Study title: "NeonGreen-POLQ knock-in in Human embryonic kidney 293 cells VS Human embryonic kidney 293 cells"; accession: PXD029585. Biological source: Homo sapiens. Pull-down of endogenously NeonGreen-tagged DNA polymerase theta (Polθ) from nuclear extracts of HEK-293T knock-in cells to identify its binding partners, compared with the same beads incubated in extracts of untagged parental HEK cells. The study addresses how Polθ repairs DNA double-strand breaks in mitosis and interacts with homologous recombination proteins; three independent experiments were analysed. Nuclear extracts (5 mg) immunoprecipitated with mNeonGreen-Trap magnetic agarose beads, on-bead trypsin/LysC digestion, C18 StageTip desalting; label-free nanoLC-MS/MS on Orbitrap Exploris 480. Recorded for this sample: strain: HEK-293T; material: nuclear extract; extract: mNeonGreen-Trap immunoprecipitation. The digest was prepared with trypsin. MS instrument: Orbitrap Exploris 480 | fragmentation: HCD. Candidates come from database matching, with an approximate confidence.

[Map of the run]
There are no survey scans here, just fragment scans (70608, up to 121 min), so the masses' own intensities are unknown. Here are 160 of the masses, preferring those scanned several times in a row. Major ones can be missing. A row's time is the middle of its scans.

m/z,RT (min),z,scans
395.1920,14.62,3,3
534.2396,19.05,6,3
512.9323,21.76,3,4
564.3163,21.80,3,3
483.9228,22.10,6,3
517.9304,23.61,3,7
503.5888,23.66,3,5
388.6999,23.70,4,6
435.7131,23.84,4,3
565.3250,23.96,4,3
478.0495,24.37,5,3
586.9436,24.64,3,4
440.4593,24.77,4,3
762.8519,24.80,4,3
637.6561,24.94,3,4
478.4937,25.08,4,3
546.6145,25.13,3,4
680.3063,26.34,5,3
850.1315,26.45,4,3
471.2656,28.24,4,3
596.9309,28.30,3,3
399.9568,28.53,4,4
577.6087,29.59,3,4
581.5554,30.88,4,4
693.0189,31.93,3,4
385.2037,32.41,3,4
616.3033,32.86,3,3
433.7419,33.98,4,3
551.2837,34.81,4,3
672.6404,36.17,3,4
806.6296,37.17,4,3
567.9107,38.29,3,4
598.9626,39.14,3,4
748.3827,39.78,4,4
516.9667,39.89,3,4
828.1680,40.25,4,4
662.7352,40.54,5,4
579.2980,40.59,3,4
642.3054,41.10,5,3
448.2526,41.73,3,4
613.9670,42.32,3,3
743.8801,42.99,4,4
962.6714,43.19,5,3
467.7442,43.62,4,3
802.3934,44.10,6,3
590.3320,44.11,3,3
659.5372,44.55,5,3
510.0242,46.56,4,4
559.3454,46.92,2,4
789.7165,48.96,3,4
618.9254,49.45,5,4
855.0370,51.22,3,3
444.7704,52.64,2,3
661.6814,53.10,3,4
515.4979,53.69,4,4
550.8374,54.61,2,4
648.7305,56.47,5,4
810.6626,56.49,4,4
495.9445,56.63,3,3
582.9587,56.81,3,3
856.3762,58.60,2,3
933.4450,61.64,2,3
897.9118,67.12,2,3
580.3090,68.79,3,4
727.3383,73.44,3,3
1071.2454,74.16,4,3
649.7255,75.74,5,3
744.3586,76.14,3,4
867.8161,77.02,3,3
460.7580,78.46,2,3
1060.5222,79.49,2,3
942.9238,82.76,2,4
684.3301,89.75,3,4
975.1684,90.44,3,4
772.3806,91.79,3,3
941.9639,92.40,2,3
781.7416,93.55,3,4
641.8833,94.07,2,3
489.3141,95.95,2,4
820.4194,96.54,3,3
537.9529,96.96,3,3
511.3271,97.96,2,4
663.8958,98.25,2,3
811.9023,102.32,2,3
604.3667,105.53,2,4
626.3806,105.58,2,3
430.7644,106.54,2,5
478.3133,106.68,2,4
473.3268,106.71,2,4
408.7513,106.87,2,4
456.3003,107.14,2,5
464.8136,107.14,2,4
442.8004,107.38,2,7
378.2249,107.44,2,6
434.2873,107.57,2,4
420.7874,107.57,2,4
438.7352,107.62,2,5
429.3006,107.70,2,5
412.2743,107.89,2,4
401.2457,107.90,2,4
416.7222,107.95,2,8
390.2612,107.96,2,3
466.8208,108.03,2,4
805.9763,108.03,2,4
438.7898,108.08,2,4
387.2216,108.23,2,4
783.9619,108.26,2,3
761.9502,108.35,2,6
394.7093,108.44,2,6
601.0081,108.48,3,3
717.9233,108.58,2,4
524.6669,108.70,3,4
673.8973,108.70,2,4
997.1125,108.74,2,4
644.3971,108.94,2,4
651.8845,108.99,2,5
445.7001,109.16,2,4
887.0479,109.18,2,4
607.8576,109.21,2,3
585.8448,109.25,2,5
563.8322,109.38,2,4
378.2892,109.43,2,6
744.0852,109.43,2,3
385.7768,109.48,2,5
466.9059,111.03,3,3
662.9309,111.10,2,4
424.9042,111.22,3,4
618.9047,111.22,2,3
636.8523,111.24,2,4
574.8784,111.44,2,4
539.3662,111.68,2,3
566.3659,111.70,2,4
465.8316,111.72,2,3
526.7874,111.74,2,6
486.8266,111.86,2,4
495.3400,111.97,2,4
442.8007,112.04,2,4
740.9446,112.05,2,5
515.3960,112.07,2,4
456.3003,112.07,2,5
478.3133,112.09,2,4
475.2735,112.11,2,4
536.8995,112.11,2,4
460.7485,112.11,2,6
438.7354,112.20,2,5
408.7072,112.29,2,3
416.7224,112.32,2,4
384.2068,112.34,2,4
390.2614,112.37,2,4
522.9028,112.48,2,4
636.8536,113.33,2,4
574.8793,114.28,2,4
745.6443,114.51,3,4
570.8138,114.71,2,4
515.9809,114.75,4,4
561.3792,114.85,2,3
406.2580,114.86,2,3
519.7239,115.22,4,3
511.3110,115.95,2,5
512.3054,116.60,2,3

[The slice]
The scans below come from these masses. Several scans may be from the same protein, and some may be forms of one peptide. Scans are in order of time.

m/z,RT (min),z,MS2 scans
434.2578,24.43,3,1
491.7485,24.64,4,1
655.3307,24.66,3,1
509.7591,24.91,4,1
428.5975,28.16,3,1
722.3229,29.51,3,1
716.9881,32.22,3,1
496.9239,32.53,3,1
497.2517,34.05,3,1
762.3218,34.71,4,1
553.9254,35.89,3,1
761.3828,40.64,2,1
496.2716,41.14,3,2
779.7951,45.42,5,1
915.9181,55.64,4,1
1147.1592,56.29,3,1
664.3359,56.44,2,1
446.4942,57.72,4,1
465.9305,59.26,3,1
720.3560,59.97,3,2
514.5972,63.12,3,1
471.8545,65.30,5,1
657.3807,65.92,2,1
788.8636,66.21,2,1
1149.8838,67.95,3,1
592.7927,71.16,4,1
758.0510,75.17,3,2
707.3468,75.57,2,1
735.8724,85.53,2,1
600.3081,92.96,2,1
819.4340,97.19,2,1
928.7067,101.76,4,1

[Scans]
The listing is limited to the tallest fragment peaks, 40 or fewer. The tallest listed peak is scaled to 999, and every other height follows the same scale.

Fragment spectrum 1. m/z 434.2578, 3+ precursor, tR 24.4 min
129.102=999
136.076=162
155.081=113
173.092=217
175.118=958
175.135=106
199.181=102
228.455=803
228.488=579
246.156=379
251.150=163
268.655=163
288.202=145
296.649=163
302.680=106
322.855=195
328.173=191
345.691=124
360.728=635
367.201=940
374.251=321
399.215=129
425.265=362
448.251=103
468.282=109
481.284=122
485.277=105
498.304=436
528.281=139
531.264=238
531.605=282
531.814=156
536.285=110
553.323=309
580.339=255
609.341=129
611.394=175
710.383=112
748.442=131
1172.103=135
Assignments:
* 175.12 = y1
* 288.20 = y2
* 425.27 = y3
* 553.32 = y4
* 345.69 = y5^2+
* 498.30 = b4
* 611.39 = b5
* 748.44 = b6
* 536.29 = y4-NH3
* 268.66 = y4-NH3^2+
* 481.28 = b4-NH3
* 199.18 = a2
Ranking:
* LIRDLHQHLR 99%
Source protein: Vacuolar ATPase assembly protein VMA12 (VMA12, Q8N511)

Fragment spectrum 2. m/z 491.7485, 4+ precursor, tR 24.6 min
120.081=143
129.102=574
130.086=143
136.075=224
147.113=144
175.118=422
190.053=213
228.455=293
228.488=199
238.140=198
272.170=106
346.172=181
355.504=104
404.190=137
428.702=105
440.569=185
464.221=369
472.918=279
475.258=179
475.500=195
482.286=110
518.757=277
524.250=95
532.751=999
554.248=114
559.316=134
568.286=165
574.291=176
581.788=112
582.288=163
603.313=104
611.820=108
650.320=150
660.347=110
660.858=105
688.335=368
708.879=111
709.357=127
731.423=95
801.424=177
Assignments:
* 175.12 = y1
* 404.19 = y3
* 574.29 = y5
* 688.34 = y6
* 801.42 = y7
* 428.70 = b7^2+
* 464.22 = b8^2+
* 532.75 = b9^2+
* 355.50 = b9^3+
* 582.29 = b10^2+
* 709.36 = b6-H2O
Ranking:
* RNEGRNEAHVLNGINDR 99%
Source protein: NEDD4-binding protein 2-like 2 (N4BP2L2, Q92802)

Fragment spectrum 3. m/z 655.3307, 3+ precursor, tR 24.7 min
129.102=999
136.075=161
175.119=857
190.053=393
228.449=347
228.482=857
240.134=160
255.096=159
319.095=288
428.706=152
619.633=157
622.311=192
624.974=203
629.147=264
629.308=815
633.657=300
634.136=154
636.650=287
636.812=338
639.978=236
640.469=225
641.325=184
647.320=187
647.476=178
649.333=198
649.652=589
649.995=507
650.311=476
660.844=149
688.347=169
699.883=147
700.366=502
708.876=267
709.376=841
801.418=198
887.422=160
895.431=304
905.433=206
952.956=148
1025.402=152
Same neutral mass as scan 2, at another charge and at about the same time. The peaks in common include scan 2's b7^2+, y1, y6 and y7.
Assignments:
* 175.12 = y1
* 688.35 = y6
* 801.42 = y7
* 428.71 = b7^2+
* 895.43 = b16^2+
* 649.33 = prec-H2O^3+
* 649.65 = prec-NH3^3+
Ranking:
* RNEGRNEAHVLNGINDR 90%
Source protein: NEDD4-binding protein 2-like 2 (N4BP2L2, Q92802)

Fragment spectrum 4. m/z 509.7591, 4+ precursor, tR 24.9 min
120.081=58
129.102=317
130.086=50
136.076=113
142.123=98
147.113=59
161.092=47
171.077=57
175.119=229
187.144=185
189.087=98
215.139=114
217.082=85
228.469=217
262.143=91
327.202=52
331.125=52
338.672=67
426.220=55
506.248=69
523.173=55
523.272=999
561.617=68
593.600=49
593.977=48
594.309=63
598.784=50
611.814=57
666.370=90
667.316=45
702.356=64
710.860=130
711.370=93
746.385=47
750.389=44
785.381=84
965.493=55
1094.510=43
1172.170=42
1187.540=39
Assignments:
* 175.12 = y1
* 426.22 = y3
* 523.27 = y4
* 262.14 = y4^2+
* 750.39 = y6
* 965.49 = y8
* 611.81 = y10^2+
* 710.86 = y12^2+
* 746.39 = y13^2+
* 215.14 = b2
* 506.25 = y4-NH3
* 702.36 = y12-NH3^2+
* 187.14 = a2
* 161.09 = internal TS-CO
* 171.08 = internal TS-H2O
* 189.09 = internal TS
* 217.08 = internal SE
* 327.20 = internal PTK
* 331.13 = internal SEN
Ranking:
* ITSENAPTKETNNIPNHR 99%
Source protein: Pleckstrin homology domain-containing family A member 5 (PLEKHA5, Q9HAU0)

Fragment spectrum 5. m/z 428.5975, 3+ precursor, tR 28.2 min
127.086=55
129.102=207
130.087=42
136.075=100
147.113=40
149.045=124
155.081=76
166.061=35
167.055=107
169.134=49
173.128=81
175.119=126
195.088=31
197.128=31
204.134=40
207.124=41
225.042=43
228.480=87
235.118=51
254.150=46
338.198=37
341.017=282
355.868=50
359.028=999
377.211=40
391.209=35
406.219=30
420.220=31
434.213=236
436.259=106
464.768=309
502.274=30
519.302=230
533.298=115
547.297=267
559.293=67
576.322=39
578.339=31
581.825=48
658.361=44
Assignments:
* 147.11 = y1
* 204.13 = y2
* 464.77 = y9^2+
* 578.34 = y11^2+
* 129.10 = y1-H2O
* 130.09 = y1-NH3
Ranking:
* KARVVITQSPGK 45%
* KLLNRDIQVGK 20%
Source protein: Transmembrane protein 185A (TMEM185A, Q8NFB2) (or a close relative), if the peptide is right

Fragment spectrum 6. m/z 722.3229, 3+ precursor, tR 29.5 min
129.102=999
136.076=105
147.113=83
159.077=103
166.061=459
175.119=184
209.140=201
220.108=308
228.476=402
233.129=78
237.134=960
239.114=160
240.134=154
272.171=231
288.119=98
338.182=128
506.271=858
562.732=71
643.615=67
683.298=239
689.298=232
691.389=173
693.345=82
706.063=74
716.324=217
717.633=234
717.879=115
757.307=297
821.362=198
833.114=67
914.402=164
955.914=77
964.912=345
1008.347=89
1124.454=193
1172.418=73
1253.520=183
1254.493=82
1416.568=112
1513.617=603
Assignments: nothing assigned
Ranking: no peptide assigned

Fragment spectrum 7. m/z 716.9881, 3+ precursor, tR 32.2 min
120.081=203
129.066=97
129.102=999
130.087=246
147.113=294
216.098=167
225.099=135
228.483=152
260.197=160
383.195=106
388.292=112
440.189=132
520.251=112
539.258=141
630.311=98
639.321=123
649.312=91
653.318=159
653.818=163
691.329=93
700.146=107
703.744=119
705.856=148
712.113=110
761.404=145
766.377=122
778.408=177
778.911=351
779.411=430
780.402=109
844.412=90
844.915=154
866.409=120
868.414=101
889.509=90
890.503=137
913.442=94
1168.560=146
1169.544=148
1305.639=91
Assignments:
* 120.08 = imm F
Ranking:
* STTESYVFHNHSNADFHR 60%
Source protein: NEDD4-binding protein 2-like 2 (N4BP2L2, Q92802), if the peptide is right

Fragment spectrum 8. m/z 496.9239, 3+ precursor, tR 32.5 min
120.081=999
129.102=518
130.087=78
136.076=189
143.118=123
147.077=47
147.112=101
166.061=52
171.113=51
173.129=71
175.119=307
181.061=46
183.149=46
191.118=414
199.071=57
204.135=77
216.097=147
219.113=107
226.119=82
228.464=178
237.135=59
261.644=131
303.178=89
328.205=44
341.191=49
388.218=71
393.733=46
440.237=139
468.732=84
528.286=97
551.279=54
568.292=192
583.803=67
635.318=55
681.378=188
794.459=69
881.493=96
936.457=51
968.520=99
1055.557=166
Assignments:
* 175.12 = y1
* 303.18 = y2
* 440.24 = y3
* 568.29 = y4
* 681.38 = y5
* 341.19 = y5^2+
* 794.46 = y6
* 881.49 = y7
* 968.52 = y8
* 1055.56 = y9
* 528.29 = y9^2+
* 219.11 = b2
* 583.80 = y10-NH3^2+
* 191.12 = a2
* 216.10 = internal SQ
* 120.08 = imm F
Ranking:
* AFSQSSSLIQHQR 99%
Source protein: Zinc finger protein 79 (ZNF79, Q15937)

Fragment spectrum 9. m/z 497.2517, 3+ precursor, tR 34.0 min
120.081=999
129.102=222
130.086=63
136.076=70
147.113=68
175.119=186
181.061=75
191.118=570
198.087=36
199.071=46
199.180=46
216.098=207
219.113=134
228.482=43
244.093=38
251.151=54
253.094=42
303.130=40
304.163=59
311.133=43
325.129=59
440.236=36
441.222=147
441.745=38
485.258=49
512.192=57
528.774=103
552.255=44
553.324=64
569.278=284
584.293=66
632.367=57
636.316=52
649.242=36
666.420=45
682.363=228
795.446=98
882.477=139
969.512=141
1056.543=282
Assignments:
* 175.12 = y1
* 304.16 = y2
* 441.22 = y3
* 569.28 = y4
* 682.36 = y5
* 795.45 = y6
* 882.48 = y7
* 441.75 = y7^2+
* 969.51 = y8
* 485.26 = y8^2+
* 1056.54 = y9
* 528.77 = y9^2+
* 636.32 = y11^2+
* 219.11 = b2
* 552.26 = y4-NH3
* 584.29 = y10-NH3^2+
* 191.12 = a2
* 198.09 = internal SQ-H2O
* 216.10 = internal SQ
* 303.13 = internal SQS
* 120.08 = imm F
Ranking:
* AFSQSSSLIQHER 90%

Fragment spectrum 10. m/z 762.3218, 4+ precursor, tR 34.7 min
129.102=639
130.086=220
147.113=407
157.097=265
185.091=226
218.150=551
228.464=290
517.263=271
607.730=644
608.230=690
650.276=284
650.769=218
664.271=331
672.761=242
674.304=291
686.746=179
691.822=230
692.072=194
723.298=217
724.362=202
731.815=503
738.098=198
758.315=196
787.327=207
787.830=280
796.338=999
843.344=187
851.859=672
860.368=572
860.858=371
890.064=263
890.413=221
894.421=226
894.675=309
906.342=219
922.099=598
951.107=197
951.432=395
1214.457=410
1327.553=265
Assignments: nothing assigned
Ranking: not identified

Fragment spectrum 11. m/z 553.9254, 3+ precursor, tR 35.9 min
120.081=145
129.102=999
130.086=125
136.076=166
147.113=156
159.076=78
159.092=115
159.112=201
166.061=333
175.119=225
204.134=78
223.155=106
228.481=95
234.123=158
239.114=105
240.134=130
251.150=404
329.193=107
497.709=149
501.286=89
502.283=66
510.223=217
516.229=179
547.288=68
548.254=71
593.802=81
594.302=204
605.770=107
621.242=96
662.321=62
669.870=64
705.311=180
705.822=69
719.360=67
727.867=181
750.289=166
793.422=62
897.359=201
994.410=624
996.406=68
Assignments:
* 175.12 = y1
* 897.36 = y8
* 994.41 = y9
* 497.71 = y9^2+
* 705.31 = y13^2+
* 516.23 = y14^3+
* 251.15 = b2
* 223.16 = a2
* 548.25 = prec-NH3^3+
Ranking:
* IHTGEKPHQCGHCGR 90%
Source protein: Zinc finger protein 696 (ZNF696, Q9H7X3)

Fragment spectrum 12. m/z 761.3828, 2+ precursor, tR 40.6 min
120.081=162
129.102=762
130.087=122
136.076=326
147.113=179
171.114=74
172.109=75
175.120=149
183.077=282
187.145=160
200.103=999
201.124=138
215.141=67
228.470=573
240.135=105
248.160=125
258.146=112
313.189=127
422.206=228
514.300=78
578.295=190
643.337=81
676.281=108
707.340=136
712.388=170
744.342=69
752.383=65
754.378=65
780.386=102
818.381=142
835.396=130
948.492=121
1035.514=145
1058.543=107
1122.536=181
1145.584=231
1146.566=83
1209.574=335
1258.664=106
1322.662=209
Assignments:
* 147.11 = y1
* 422.21 = y3
* 578.30 = y5
* 707.34 = y6
* 835.40 = y7
* 948.49 = y8
* 1035.51 = y9
* 1122.54 = y10
* 1209.57 = y11
* 1322.66 = y12
* 200.10 = b2
* 313.19 = b3
* 129.10 = y1-H2O
* 130.09 = y1-NH3
* 258.15 = y2-NH3
* 514.30 = y5-CH4SO
* 643.34 = y6-CH4SO
* 818.38 = y7-NH3
* 1058.54 = y10-CH4SO
* 1145.58 = y11-CH4SO
* 1258.66 = y12-CH4SO
* 183.08 = b2-NH3
* 172.11 = a2
* 752.38 = prec-H2O^2+
* 201.12 = internal LS
Ranking:
* AQLSSSLQEGVM[Oxidation]QK 99%
Source protein: Histone-lysine N-methyltransferase NSD2 (NSD2, O96028)

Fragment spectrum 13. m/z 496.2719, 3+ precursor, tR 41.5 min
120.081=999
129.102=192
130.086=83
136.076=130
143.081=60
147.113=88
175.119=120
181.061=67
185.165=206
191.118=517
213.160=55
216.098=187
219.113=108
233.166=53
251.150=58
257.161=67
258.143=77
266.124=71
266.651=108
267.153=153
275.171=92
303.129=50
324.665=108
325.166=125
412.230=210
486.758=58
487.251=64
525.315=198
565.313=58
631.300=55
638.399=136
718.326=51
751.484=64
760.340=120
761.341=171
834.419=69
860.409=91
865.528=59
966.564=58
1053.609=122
Assignments:
* 147.11 = y1
* 275.17 = y2
* 412.23 = y3
* 525.32 = y4
* 638.40 = y5
* 751.48 = y6
* 865.53 = y7
* 1053.61 = y9
* 219.11 = b2
* 129.10 = y1-H2O
* 130.09 = y1-NH3
* 257.16 = y2-H2O
* 258.14 = y2-NH3
* 191.12 = a2
* 216.10 = internal SQ
* 251.15 = internal IH
* 266.12 = internal HQ
* 303.13 = internal SQS
* 120.08 = imm F
Ranking:
* AFSQSTNLIIHQK 99%
Source protein: Zinc finger protein 79 (ZNF79, Q15937)

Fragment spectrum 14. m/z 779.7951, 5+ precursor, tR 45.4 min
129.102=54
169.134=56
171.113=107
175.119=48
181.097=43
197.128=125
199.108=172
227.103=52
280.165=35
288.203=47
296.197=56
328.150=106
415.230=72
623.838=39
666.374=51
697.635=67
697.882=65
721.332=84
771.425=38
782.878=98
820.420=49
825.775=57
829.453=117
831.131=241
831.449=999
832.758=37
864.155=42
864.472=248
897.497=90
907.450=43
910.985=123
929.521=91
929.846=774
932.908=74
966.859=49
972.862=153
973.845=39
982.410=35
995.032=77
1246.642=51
Assignments:
* 175.12 = y1
* 829.45 = y8
* 1246.64 = y13
* 910.99 = y18^2+
* 995.03 = y20^2+
* 415.23 = b4
* 820.42 = b7
* 907.45 = b8
* 782.88 = b14^2+
Ranking:
* KTQGYLESPKESSEPTGSPAPVIQHSSATAPSNGLSVR 60%
Source protein: Cyclic AMP-dependent transcription factor ATF-7 (ATF7, P17544), if the peptide is right

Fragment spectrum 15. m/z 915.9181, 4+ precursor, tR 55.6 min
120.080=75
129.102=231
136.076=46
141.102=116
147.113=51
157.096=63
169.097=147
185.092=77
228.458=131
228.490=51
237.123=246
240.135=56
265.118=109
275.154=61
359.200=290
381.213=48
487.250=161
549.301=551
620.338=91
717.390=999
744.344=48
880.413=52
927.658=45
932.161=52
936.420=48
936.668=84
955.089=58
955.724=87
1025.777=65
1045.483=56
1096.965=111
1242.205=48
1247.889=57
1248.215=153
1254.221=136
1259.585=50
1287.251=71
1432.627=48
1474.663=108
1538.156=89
Assignments:
* 147.11 = y1
* 487.25 = y4
* 1259.59 = y11
* 1474.66 = y13
* 880.41 = y16^2+
* 1045.48 = y20^2+
* 1096.97 = y21^2+
* 265.12 = b2
* 129.10 = y1-H2O
* 237.12 = a2
* 120.08 = imm F
* 136.08 = imm Y
Ranking:
* TYMNGKPLFESSICGDSAADVSQSEENGQKPENK 60%
Source protein: Histone-lysine N-methyltransferase NSD2 (NSD2, O96028), if the peptide is right

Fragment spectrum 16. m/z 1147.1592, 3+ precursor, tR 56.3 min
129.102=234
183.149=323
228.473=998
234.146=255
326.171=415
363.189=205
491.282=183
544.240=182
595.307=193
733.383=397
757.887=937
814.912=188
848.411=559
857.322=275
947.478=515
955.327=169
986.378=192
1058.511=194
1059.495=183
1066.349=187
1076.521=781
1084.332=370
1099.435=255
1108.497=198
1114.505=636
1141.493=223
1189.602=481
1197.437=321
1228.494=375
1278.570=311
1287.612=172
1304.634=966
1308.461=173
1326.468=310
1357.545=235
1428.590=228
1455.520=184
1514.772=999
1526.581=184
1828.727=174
Assignments:
* 234.15 = y2
* 363.19 = y3
* 491.28 = y4
* 733.38 = y6
* 848.41 = y7
* 947.48 = y8
* 1076.52 = y9
* 1189.60 = y10
* 595.31 = y10^2+
* 1304.63 = y11
* 1514.77 = y13
* 757.89 = y13^2+
* 814.91 = y14^2+
* 544.24 = b4
* 1084.33 = b8
* 1197.44 = b9
* 1326.47 = b10
* 1455.52 = b11
* 129.10 = y1-H2O
* 1058.51 = y9-H2O
* 1059.50 = y9-NH3
* 1287.61 = y11-NH3
* 857.32 = b7-H3PO4
* 986.38 = b8-H3PO4
* 1066.35 = b8-H2O
* 1228.49 = b10-H3PO4
* 1308.46 = b10-H2O
* 1357.55 = b11-H3PO4
* 1428.59 = b12-H3PO4
* 1114.51 = prec-H3PO4^3+
* 1141.49 = prec-NH3^3+
* 326.17 = internal PID
Ranking:
* EREES[Phospho]EDELEEANGNNPIDIEVDQNKESK 95%
Source protein: REST corepressor 1 (RCOR1, Q9UKL0)

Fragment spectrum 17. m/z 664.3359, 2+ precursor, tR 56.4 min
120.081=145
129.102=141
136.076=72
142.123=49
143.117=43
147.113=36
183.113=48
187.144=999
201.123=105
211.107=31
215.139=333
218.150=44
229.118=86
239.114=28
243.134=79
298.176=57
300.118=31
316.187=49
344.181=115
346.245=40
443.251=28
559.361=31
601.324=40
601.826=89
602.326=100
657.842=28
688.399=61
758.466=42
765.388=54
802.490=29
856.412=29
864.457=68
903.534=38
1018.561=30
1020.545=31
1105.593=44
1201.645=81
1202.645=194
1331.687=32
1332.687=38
Assignments:
* 602.33 = y6
* 765.39 = y7
* 864.46 = y8
* 1020.55 = y10
* 136.08 = imm Y
Ranking:
* GSYGVVYEAVAGR 90%
Source protein: Serine/threonine-protein kinase 35 (STK35, Q8TDR2)
Further peaks fit a co-eluting peptide: TITLEVEPSDTIENVKAK (3+, m/z 663.02): y1 147.11, b2 215.14, y2 218.15, b3 316.19, y3 346.25, y5 559.36, y6 688.40, y11 1201.65

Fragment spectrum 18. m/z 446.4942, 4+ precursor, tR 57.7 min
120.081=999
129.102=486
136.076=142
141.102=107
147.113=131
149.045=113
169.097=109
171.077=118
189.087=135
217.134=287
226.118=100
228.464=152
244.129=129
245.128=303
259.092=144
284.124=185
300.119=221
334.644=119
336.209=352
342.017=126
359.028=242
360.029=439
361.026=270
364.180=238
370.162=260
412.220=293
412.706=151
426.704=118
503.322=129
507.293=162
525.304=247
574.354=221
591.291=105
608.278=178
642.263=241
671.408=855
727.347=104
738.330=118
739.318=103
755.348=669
Assignments:
* 147.11 = y1
* 503.32 = y4
* 574.35 = y5
* 671.41 = y6
* 336.21 = y6^2+
* 642.26 = b6
* 755.35 = b7
* 426.70 = b8^2+
* 129.10 = y1-H2O
* 727.35 = a7
* 284.12 = internal PAD
* 412.22 = internal PADK
* 525.30 = internal PADKL
* 120.08 = imm F
Ranking:
* FNGHDALPFIPADKLK 90%
Source protein: Histone-lysine N-methyltransferase NSD2 (NSD2, O96028)

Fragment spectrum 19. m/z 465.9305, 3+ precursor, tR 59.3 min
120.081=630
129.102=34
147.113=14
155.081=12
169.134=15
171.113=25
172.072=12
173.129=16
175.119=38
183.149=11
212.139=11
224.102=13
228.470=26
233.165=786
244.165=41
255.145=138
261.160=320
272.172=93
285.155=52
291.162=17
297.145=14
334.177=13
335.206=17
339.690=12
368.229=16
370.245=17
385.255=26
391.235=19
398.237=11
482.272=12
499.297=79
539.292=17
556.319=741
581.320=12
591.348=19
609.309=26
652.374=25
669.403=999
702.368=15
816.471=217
Assignments:
* 147.11 = y1
* 244.17 = y2
* 391.24 = y3
* 591.35 = y5
* 609.31 = b6
* 129.10 = y1-H2O
* 581.32 = a6
* 120.08 = imm F
Ranking:
* FGPHGIPVTVFPK 90%
Source protein: PWWP domain-containing protein 2A (PWWP2A, Q96N64)

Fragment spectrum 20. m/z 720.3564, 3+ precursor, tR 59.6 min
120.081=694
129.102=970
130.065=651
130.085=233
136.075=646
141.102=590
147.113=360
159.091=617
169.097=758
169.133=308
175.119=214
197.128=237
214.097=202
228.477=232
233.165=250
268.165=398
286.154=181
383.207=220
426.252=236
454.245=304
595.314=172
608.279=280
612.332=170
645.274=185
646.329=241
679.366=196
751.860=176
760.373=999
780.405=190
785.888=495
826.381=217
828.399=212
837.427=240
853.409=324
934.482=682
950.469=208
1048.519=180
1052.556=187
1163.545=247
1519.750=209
Assignments:
* 147.11 = y1
* 679.37 = y7
* 780.41 = y8
* 837.43 = y9
* 934.48 = y10
* 1048.52 = y11
* 1163.55 = y12
* 646.33 = y13^2+
* 1519.75 = y15
* 760.37 = y15^2+
* 853.41 = y16^2+
* 169.10 = b2
* 268.17 = b3
* 454.25 = b4
* 129.10 = y1-H2O
* 130.09 = y1-NH3
* 751.86 = y15-NH3^2+
* 141.10 = a2
* 426.25 = a4
* 169.13 = internal PV-CO
* 197.13 = internal PV
* 286.15 = internal VW
* 383.21 = internal PVW
* 159.09 = imm W
Ranking:
* APVWWPMKDNPGTTTASTAK 99%
Source protein: Four and a half LIM domains protein 1 (FHL1, Q13642)

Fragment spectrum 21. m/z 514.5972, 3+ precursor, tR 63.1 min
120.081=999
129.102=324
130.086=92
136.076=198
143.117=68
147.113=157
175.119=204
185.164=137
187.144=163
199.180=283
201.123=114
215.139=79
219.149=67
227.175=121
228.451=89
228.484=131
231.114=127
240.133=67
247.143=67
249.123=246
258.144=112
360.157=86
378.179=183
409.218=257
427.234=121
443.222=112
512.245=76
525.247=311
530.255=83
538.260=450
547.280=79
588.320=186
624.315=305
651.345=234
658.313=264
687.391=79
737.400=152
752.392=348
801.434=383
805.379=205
Assignments:
* 147.11 = y1
* 378.18 = y3
* 525.25 = y4
* 624.32 = y5
* 737.40 = y6
* 443.22 = b5
* 530.26 = b6
* 658.31 = b7
* 805.38 = b8
* 129.10 = y1-H2O
* 130.09 = y1-NH3
* 258.14 = y2-NH3
* 512.25 = b6-H2O
* 120.08 = imm F
Ranking:
* KGDAASQFLVFCQK 99%
Source protein: Histone-lysine N-methyltransferase NSD2 (NSD2, O96028)
Further peaks fit a co-eluting peptide: EFTLEFSR (2+, m/z 514.76): y1 175.12, y3 409.22, y4 538.26, y5 651.35, y6 752.39

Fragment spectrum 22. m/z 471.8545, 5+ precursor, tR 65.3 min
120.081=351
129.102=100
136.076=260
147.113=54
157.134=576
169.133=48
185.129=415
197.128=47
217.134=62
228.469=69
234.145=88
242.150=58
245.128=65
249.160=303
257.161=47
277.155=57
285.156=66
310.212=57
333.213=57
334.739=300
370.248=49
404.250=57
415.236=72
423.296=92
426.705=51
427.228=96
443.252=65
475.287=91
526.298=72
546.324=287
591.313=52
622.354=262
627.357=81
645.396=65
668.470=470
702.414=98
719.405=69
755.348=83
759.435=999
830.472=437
Compared with scan 18, the neutral mass is about 572.29 Da heavier. Shared peaks include that scan's b7 and b8^2+. Moved by the same mass, divided by the ion's charge: scan 18's y1 to 719.41 (y6 here), y6^2+ to 622.35 (y11^2+ here).
Assignments:
* 591.31 = y5
* 719.41 = y6
* 622.35 = y11^2+
* 415.24 = y11^3+
* 755.35 = b7
* 426.71 = b8^2+
* 245.13 = y2-NH3
* 120.08 = imm F
Ranking:
* FNGHDALPFIPADKLKDLTSR 90%
Source protein: Histone-lysine N-methyltransferase NSD2 (NSD2, O96028)

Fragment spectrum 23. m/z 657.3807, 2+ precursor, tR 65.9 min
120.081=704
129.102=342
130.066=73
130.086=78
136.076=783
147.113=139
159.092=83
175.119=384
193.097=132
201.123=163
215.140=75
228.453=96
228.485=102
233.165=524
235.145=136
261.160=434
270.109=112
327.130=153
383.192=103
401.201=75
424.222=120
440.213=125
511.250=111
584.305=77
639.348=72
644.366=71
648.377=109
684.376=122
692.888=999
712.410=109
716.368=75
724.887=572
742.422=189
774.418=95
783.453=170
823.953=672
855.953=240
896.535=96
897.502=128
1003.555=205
Assignments:
* 175.12 = y1
* 401.20 = b4
* 712.41 = y6-NH3
* 783.45 = y7-NH3
* 896.54 = y8-NH3
* 270.11 = b3-H2O
* 383.19 = b4-H2O
* 648.38 = prec-H2O^2+
Ranking:
* [Acetyl]-ASSLLAGERLVR 60%
Source protein: Vacuolar ATPase assembly protein VMA12 (VMA12, Q8N511), if the peptide is right

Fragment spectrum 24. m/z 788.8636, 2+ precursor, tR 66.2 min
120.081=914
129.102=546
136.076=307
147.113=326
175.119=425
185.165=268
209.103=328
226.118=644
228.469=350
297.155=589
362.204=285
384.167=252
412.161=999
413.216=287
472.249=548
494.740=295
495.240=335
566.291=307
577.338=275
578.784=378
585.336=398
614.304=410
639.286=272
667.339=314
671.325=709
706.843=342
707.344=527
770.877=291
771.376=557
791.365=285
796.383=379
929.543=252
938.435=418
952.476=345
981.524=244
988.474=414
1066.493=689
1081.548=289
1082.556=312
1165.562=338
Assignments:
* 175.12 = y1
* 472.25 = y4
* 791.37 = y7
* 938.44 = y8
* 1066.49 = y9
* 1165.56 = y10
* 412.16 = b3
* 639.29 = b5
* 384.17 = a3
* 120.08 = imm F
* 136.08 = imm Y
Ranking:
* [Gln->pyro-Glu]-QYHVQFFGDAPER 99%
Source protein: Histone-lysine N-methyltransferase NSD2 (NSD2, O96028)

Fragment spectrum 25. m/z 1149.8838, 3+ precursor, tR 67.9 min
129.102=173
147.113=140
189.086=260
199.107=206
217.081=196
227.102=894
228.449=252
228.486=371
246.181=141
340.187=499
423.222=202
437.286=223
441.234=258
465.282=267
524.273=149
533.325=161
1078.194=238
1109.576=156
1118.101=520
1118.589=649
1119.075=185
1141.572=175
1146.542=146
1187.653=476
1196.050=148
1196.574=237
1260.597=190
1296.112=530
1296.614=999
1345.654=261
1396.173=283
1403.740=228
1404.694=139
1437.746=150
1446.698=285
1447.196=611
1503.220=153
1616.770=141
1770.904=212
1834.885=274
Assignments:
* 147.11 = y1
* 246.18 = y2
* 533.33 = y5
* 1187.65 = y11
* 1403.74 = y13
* 1146.54 = y21^2+
* 1260.60 = y23^2+
* 1296.11 = y24^2+
* 1345.65 = y25^2+
* 1396.17 = y26^2+
* 1446.70 = y27^2+
* 217.08 = b2
* 129.10 = y1-H2O
* 189.09 = a2
* 340.19 = internal PEL
* 441.23 = internal PELT
* 1296.61 = y24^2+ M+1
* 1447.20 = y27^2+ M+1
Ranking:
* SEPELTTVAEVDESNGEEKSEPVSEIETSVVK 90%
Source protein: Pleckstrin homology domain-containing family A member 5 (PLEKHA5, Q9HAU0)

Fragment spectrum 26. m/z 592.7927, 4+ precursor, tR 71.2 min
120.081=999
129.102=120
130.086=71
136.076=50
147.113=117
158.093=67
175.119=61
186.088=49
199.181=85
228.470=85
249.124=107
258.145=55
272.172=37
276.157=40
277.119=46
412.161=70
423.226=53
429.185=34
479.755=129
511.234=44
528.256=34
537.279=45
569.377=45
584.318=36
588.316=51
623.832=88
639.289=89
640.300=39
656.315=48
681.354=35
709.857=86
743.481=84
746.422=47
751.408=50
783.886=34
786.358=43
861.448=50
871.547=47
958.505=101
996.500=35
Assignments:
* 147.11 = y1
* 276.16 = y2
* 423.23 = y3
* 588.32 = y9^2+
* 623.83 = y10^2+
* 681.35 = y11^2+
* 709.86 = y12^2+
* 429.19 = b3
* 528.26 = b4
* 656.32 = b5
* 129.10 = y1-H2O
* 130.09 = y1-NH3
* 258.15 = y2-H2O
* 412.16 = b3-NH3
* 511.23 = b4-NH3
* 639.29 = b5-NH3
* 786.36 = b6-NH3
* 249.12 = internal FE-CO
* 277.12 = internal FE
* 120.08 = imm F
* 136.08 = imm Y
Ranking:
* QYHVQFFGDAPERAWIFEK 99%
Source protein: Histone-lysine N-methyltransferase NSD2 (NSD2, O96028)

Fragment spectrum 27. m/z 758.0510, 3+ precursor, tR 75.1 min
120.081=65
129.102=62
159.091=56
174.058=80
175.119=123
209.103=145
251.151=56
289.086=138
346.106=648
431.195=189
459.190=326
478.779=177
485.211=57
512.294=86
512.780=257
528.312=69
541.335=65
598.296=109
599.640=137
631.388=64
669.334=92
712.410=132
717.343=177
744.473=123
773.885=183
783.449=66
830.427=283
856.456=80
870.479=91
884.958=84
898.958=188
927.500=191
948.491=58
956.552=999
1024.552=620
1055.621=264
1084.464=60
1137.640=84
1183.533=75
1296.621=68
Assignments:
* 541.34 = y5
* 856.46 = y7
* 717.34 = b8
* 129.10 = y1-H2O
* 948.49 = y17-H2O^2+
* 159.09 = imm W
Ranking:
* SSSPSASLTENELLWEPTPVK 60%
Source protein: a variant or close relative of Histone-lysine N-methyltransferase NSD2 (NSD2, O96028), if the peptide is right

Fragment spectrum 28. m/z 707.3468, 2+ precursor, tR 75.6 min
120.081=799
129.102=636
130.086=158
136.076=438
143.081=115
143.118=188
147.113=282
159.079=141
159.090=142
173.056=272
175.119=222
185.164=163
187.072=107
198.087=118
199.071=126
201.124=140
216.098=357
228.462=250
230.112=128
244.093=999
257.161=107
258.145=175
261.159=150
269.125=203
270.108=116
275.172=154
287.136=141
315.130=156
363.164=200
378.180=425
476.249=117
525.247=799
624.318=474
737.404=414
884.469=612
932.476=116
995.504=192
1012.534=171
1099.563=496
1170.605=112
Compared with scan 21, this peptide measures about 128.09 Da lighter. Recurring here: that scan's y1, y3, y4, y5 and y6. Moved by the same mass: scan 21's b5 to 315.13 (b4 here).
Assignments:
* 147.11 = y1
* 275.17 = y2
* 378.18 = y3
* 525.25 = y4
* 624.32 = y5
* 737.40 = y6
* 884.47 = y7
* 1012.53 = y8
* 1099.56 = y9
* 1170.61 = y10
* 173.06 = b2
* 244.09 = b3
* 315.13 = b4
* 129.10 = y1-H2O
* 130.09 = y1-NH3
* 257.16 = y2-H2O
* 258.15 = y2-NH3
* 995.50 = y8-NH3
* 216.10 = a3
* 287.14 = a4
* 143.08 = internal AA
* 187.07 = internal DA
* 230.11 = internal AAS
* 261.16 = internal FL
* 363.16 = internal SQF
* 476.25 = internal SQFL
* 120.08 = imm F
Ranking:
* GDAASQFLVFCQK 99%
Source protein: Histone-lysine N-methyltransferase NSD2 (NSD2, O96028)

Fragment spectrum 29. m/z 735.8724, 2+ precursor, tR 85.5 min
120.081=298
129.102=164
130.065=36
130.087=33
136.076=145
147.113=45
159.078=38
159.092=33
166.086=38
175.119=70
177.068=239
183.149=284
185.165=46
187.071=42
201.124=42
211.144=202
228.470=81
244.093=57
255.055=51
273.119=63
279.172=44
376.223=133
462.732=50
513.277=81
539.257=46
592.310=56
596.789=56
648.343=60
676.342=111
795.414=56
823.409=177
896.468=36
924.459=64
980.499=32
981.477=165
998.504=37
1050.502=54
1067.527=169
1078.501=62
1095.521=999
Assignments:
* 166.09 = y1
* 279.17 = y2
* 376.22 = y3
* 513.28 = b4
* 676.34 = b5
* 823.41 = b6
* 924.46 = b7
* 462.73 = b7^2+
* 981.48 = b8
* 1095.52 = b9
* 596.79 = b10^2+
* 1078.50 = b9-NH3
* 539.26 = b9-H2O^2+
* 648.34 = a5
* 795.41 = a6
* 896.47 = a7
* 1067.53 = a9
* 159.08 = internal TG
* 183.15 = internal PL-CO
* 211.14 = internal PL
* 273.12 = internal TGN
* 120.08 = imm F
* 136.08 = imm Y
Ranking:
* DRLQYFTGNPLF 99%
Source protein: Homeobox protein Hox-D11 (HOXD11, P31277)

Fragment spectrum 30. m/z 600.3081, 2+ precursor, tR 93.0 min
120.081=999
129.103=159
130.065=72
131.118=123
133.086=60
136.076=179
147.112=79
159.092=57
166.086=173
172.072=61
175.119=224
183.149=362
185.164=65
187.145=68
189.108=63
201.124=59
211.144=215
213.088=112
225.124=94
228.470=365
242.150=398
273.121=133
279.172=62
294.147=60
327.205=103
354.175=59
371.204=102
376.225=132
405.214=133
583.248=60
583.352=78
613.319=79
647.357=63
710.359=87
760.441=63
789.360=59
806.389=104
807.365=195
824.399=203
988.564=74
Against scan 29, this peptide measures about 271.13 Da lighter. The peaks in common include that scan's y1, y2 and y3. Shifted by that mass: that scan's b4 to 242.15 (b2 here), b5 to 405.21 (b3 here), b8 to 710.36 (b6 here), b9 to 824.40 (b7 here).
Assignments:
* 166.09 = y1
* 279.17 = y2
* 376.23 = y3
* 242.15 = b2
* 405.21 = b3
* 710.36 = b6
* 824.40 = b7
* 225.12 = b2-NH3
* 806.39 = b7-H2O
* 807.37 = b7-NH3
* 172.07 = internal GN
* 183.15 = internal PL-CO
* 211.14 = internal PL
* 273.12 = internal TGN
* 120.08 = imm F
* 136.08 = imm Y
Ranking:
* LQYFTGNPLF 99%
Source protein: Homeobox protein Hox-D11 (HOXD11, P31277)

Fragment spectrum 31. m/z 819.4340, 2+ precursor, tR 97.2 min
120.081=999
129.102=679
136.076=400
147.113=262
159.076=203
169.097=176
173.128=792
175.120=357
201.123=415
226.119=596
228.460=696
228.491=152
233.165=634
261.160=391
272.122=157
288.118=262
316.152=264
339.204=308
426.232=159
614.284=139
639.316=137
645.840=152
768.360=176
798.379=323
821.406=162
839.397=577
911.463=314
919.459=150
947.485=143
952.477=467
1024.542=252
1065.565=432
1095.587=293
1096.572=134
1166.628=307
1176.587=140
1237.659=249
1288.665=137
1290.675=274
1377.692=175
Assignments:
* 147.11 = y1
* 639.32 = y5
* 768.36 = y6
* 839.40 = y7
* 952.48 = y8
* 1065.57 = y9
* 1290.68 = y11
* 645.84 = y11^2+
* 261.16 = b2
* 129.10 = y1-H2O
* 1176.59 = y10-NH3
* 233.17 = a2
* 339.20 = internal PQL
* 426.23 = internal LSPQ
* 120.08 = imm F
Ranking:
* FLSPQLIAEEFCLK 99%
Source protein: Serine/threonine-protein kinase Nek1 (NEK1, Q96PY6)

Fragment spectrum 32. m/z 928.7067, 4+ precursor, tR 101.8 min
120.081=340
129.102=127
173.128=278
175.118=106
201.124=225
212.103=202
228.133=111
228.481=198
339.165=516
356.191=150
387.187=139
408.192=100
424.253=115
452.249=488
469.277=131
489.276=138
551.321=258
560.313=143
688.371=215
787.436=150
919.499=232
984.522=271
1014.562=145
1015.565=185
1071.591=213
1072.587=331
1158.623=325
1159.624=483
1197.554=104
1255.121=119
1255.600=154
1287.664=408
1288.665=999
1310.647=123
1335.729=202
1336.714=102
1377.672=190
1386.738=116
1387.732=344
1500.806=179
Assignments:
* 1197.55 = y10
* 1310.65 = y11
* 1255.12 = y21^2+
* 201.12 = b2
* 387.19 = b4
* 129.10 = y1-H2O
* 173.13 = a2
* 120.08 = imm F
Ranking:
* SLADLPNFTPFPDEWTVEDKVLFEQAFSFHGK 60%
Source protein: REST corepressor 1 (RCOR1, Q9UKL0) (or a close relative), if the peptide is right

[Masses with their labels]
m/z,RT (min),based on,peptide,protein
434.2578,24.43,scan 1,LIRDLHQHLR,VMA12
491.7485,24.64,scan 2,RNEGRNEAHVLNGINDR,N4BP2L2
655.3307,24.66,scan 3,RNEGRNEAHVLNGINDR,N4BP2L2
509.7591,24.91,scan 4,ITSENAPTKETNNIPNHR,PLEKHA5
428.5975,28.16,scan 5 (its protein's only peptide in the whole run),KARVVITQSPGK (only a guess),"TMEM185A (or a close relative), if the peptide is right (rests on one peptide)"
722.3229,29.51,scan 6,unknown,-
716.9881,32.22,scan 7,STTESYVFHNHSNADFHR (uncertain),"N4BP2L2, if the peptide is right"
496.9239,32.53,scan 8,AFSQSSSLIQHQR,ZNF79
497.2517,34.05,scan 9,AFSQSSSLIQHER,-
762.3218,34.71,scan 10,unknown,-
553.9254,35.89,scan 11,IHTGEKPHQCGHCGR,ZNF696
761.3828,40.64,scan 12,AQLSSSLQEGVM[Oxidation]QK,NSD2
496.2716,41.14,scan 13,AFSQSTNLIIHQK,ZNF79
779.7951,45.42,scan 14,KTQGYLESPKESSEPTGSPAPVIQHSSATAPSNGLSVR (uncertain),"ATF7, if the peptide is right"
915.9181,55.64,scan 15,TYMNGKPLFESSICGDSAADVSQSEENGQKPENK (uncertain),"NSD2, if the peptide is right"
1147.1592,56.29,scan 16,EREES[Phospho]EDELEEANGNNPIDIEVDQNKESK,RCOR1
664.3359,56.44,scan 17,GSYGVVYEAVAGR,STK35
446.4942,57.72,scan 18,FNGHDALPFIPADKLK,NSD2
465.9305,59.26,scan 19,FGPHGIPVTVFPK,PWWP2A
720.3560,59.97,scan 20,APVWWPMKDNPGTTTASTAK,FHL1
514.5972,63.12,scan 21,KGDAASQFLVFCQK,NSD2
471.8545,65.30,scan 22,FNGHDALPFIPADKLKDLTSR,NSD2
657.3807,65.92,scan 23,[Acetyl]-ASSLLAGERLVR (uncertain),"VMA12, if the peptide is right"
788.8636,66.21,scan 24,[Gln->pyro-Glu]-QYHVQFFGDAPER,NSD2
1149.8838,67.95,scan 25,SEPELTTVAEVDESNGEEKSEPVSEIETSVVK,PLEKHA5
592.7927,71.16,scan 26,QYHVQFFGDAPERAWIFEK,NSD2
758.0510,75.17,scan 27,SSSPSASLTENELLWEPTPVK (uncertain),"a variant or close relative of NSD2, if the peptide is right"
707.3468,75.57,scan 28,GDAASQFLVFCQK,NSD2
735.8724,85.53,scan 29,DRLQYFTGNPLF,HOXD11
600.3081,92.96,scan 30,LQYFTGNPLF,HOXD11
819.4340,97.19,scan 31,FLSPQLIAEEFCLK,NEK1
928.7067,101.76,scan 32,SLADLPNFTPFPDEWTVEDKVLFEQAFSFHGK (uncertain),"RCOR1 (or a close relative), if the peptide is right"

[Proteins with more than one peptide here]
- Scans 4 and 25: 2 peptides of Pleckstrin homology domain-containing family A member 5 (PLEKHA5, Q9HAU0). These scans cover residues 280-297 and 809-840 of its 1116 residues.
- Scans 8 and 13: 2 peptides of Zinc finger protein 79 (ZNF79, Q15937). These scans cover residues 229-241 and 397-409 of its 498 residues.
- Scans 12, 18, 21, 22, 24, 26 and 28: 7 peptides of Histone-lysine N-methyltransferase NSD2 (NSD2, O96028). These scans cover residues 51-85, 261-279 and 453-466 of its 1365 residues. Scans 15 and 27 may belong here too.
- Scans 29 and 30: 2 peptides of Homeobox protein Hox-D11 (HOXD11, P31277). These scans cover residues 327-338 of its 338 residues.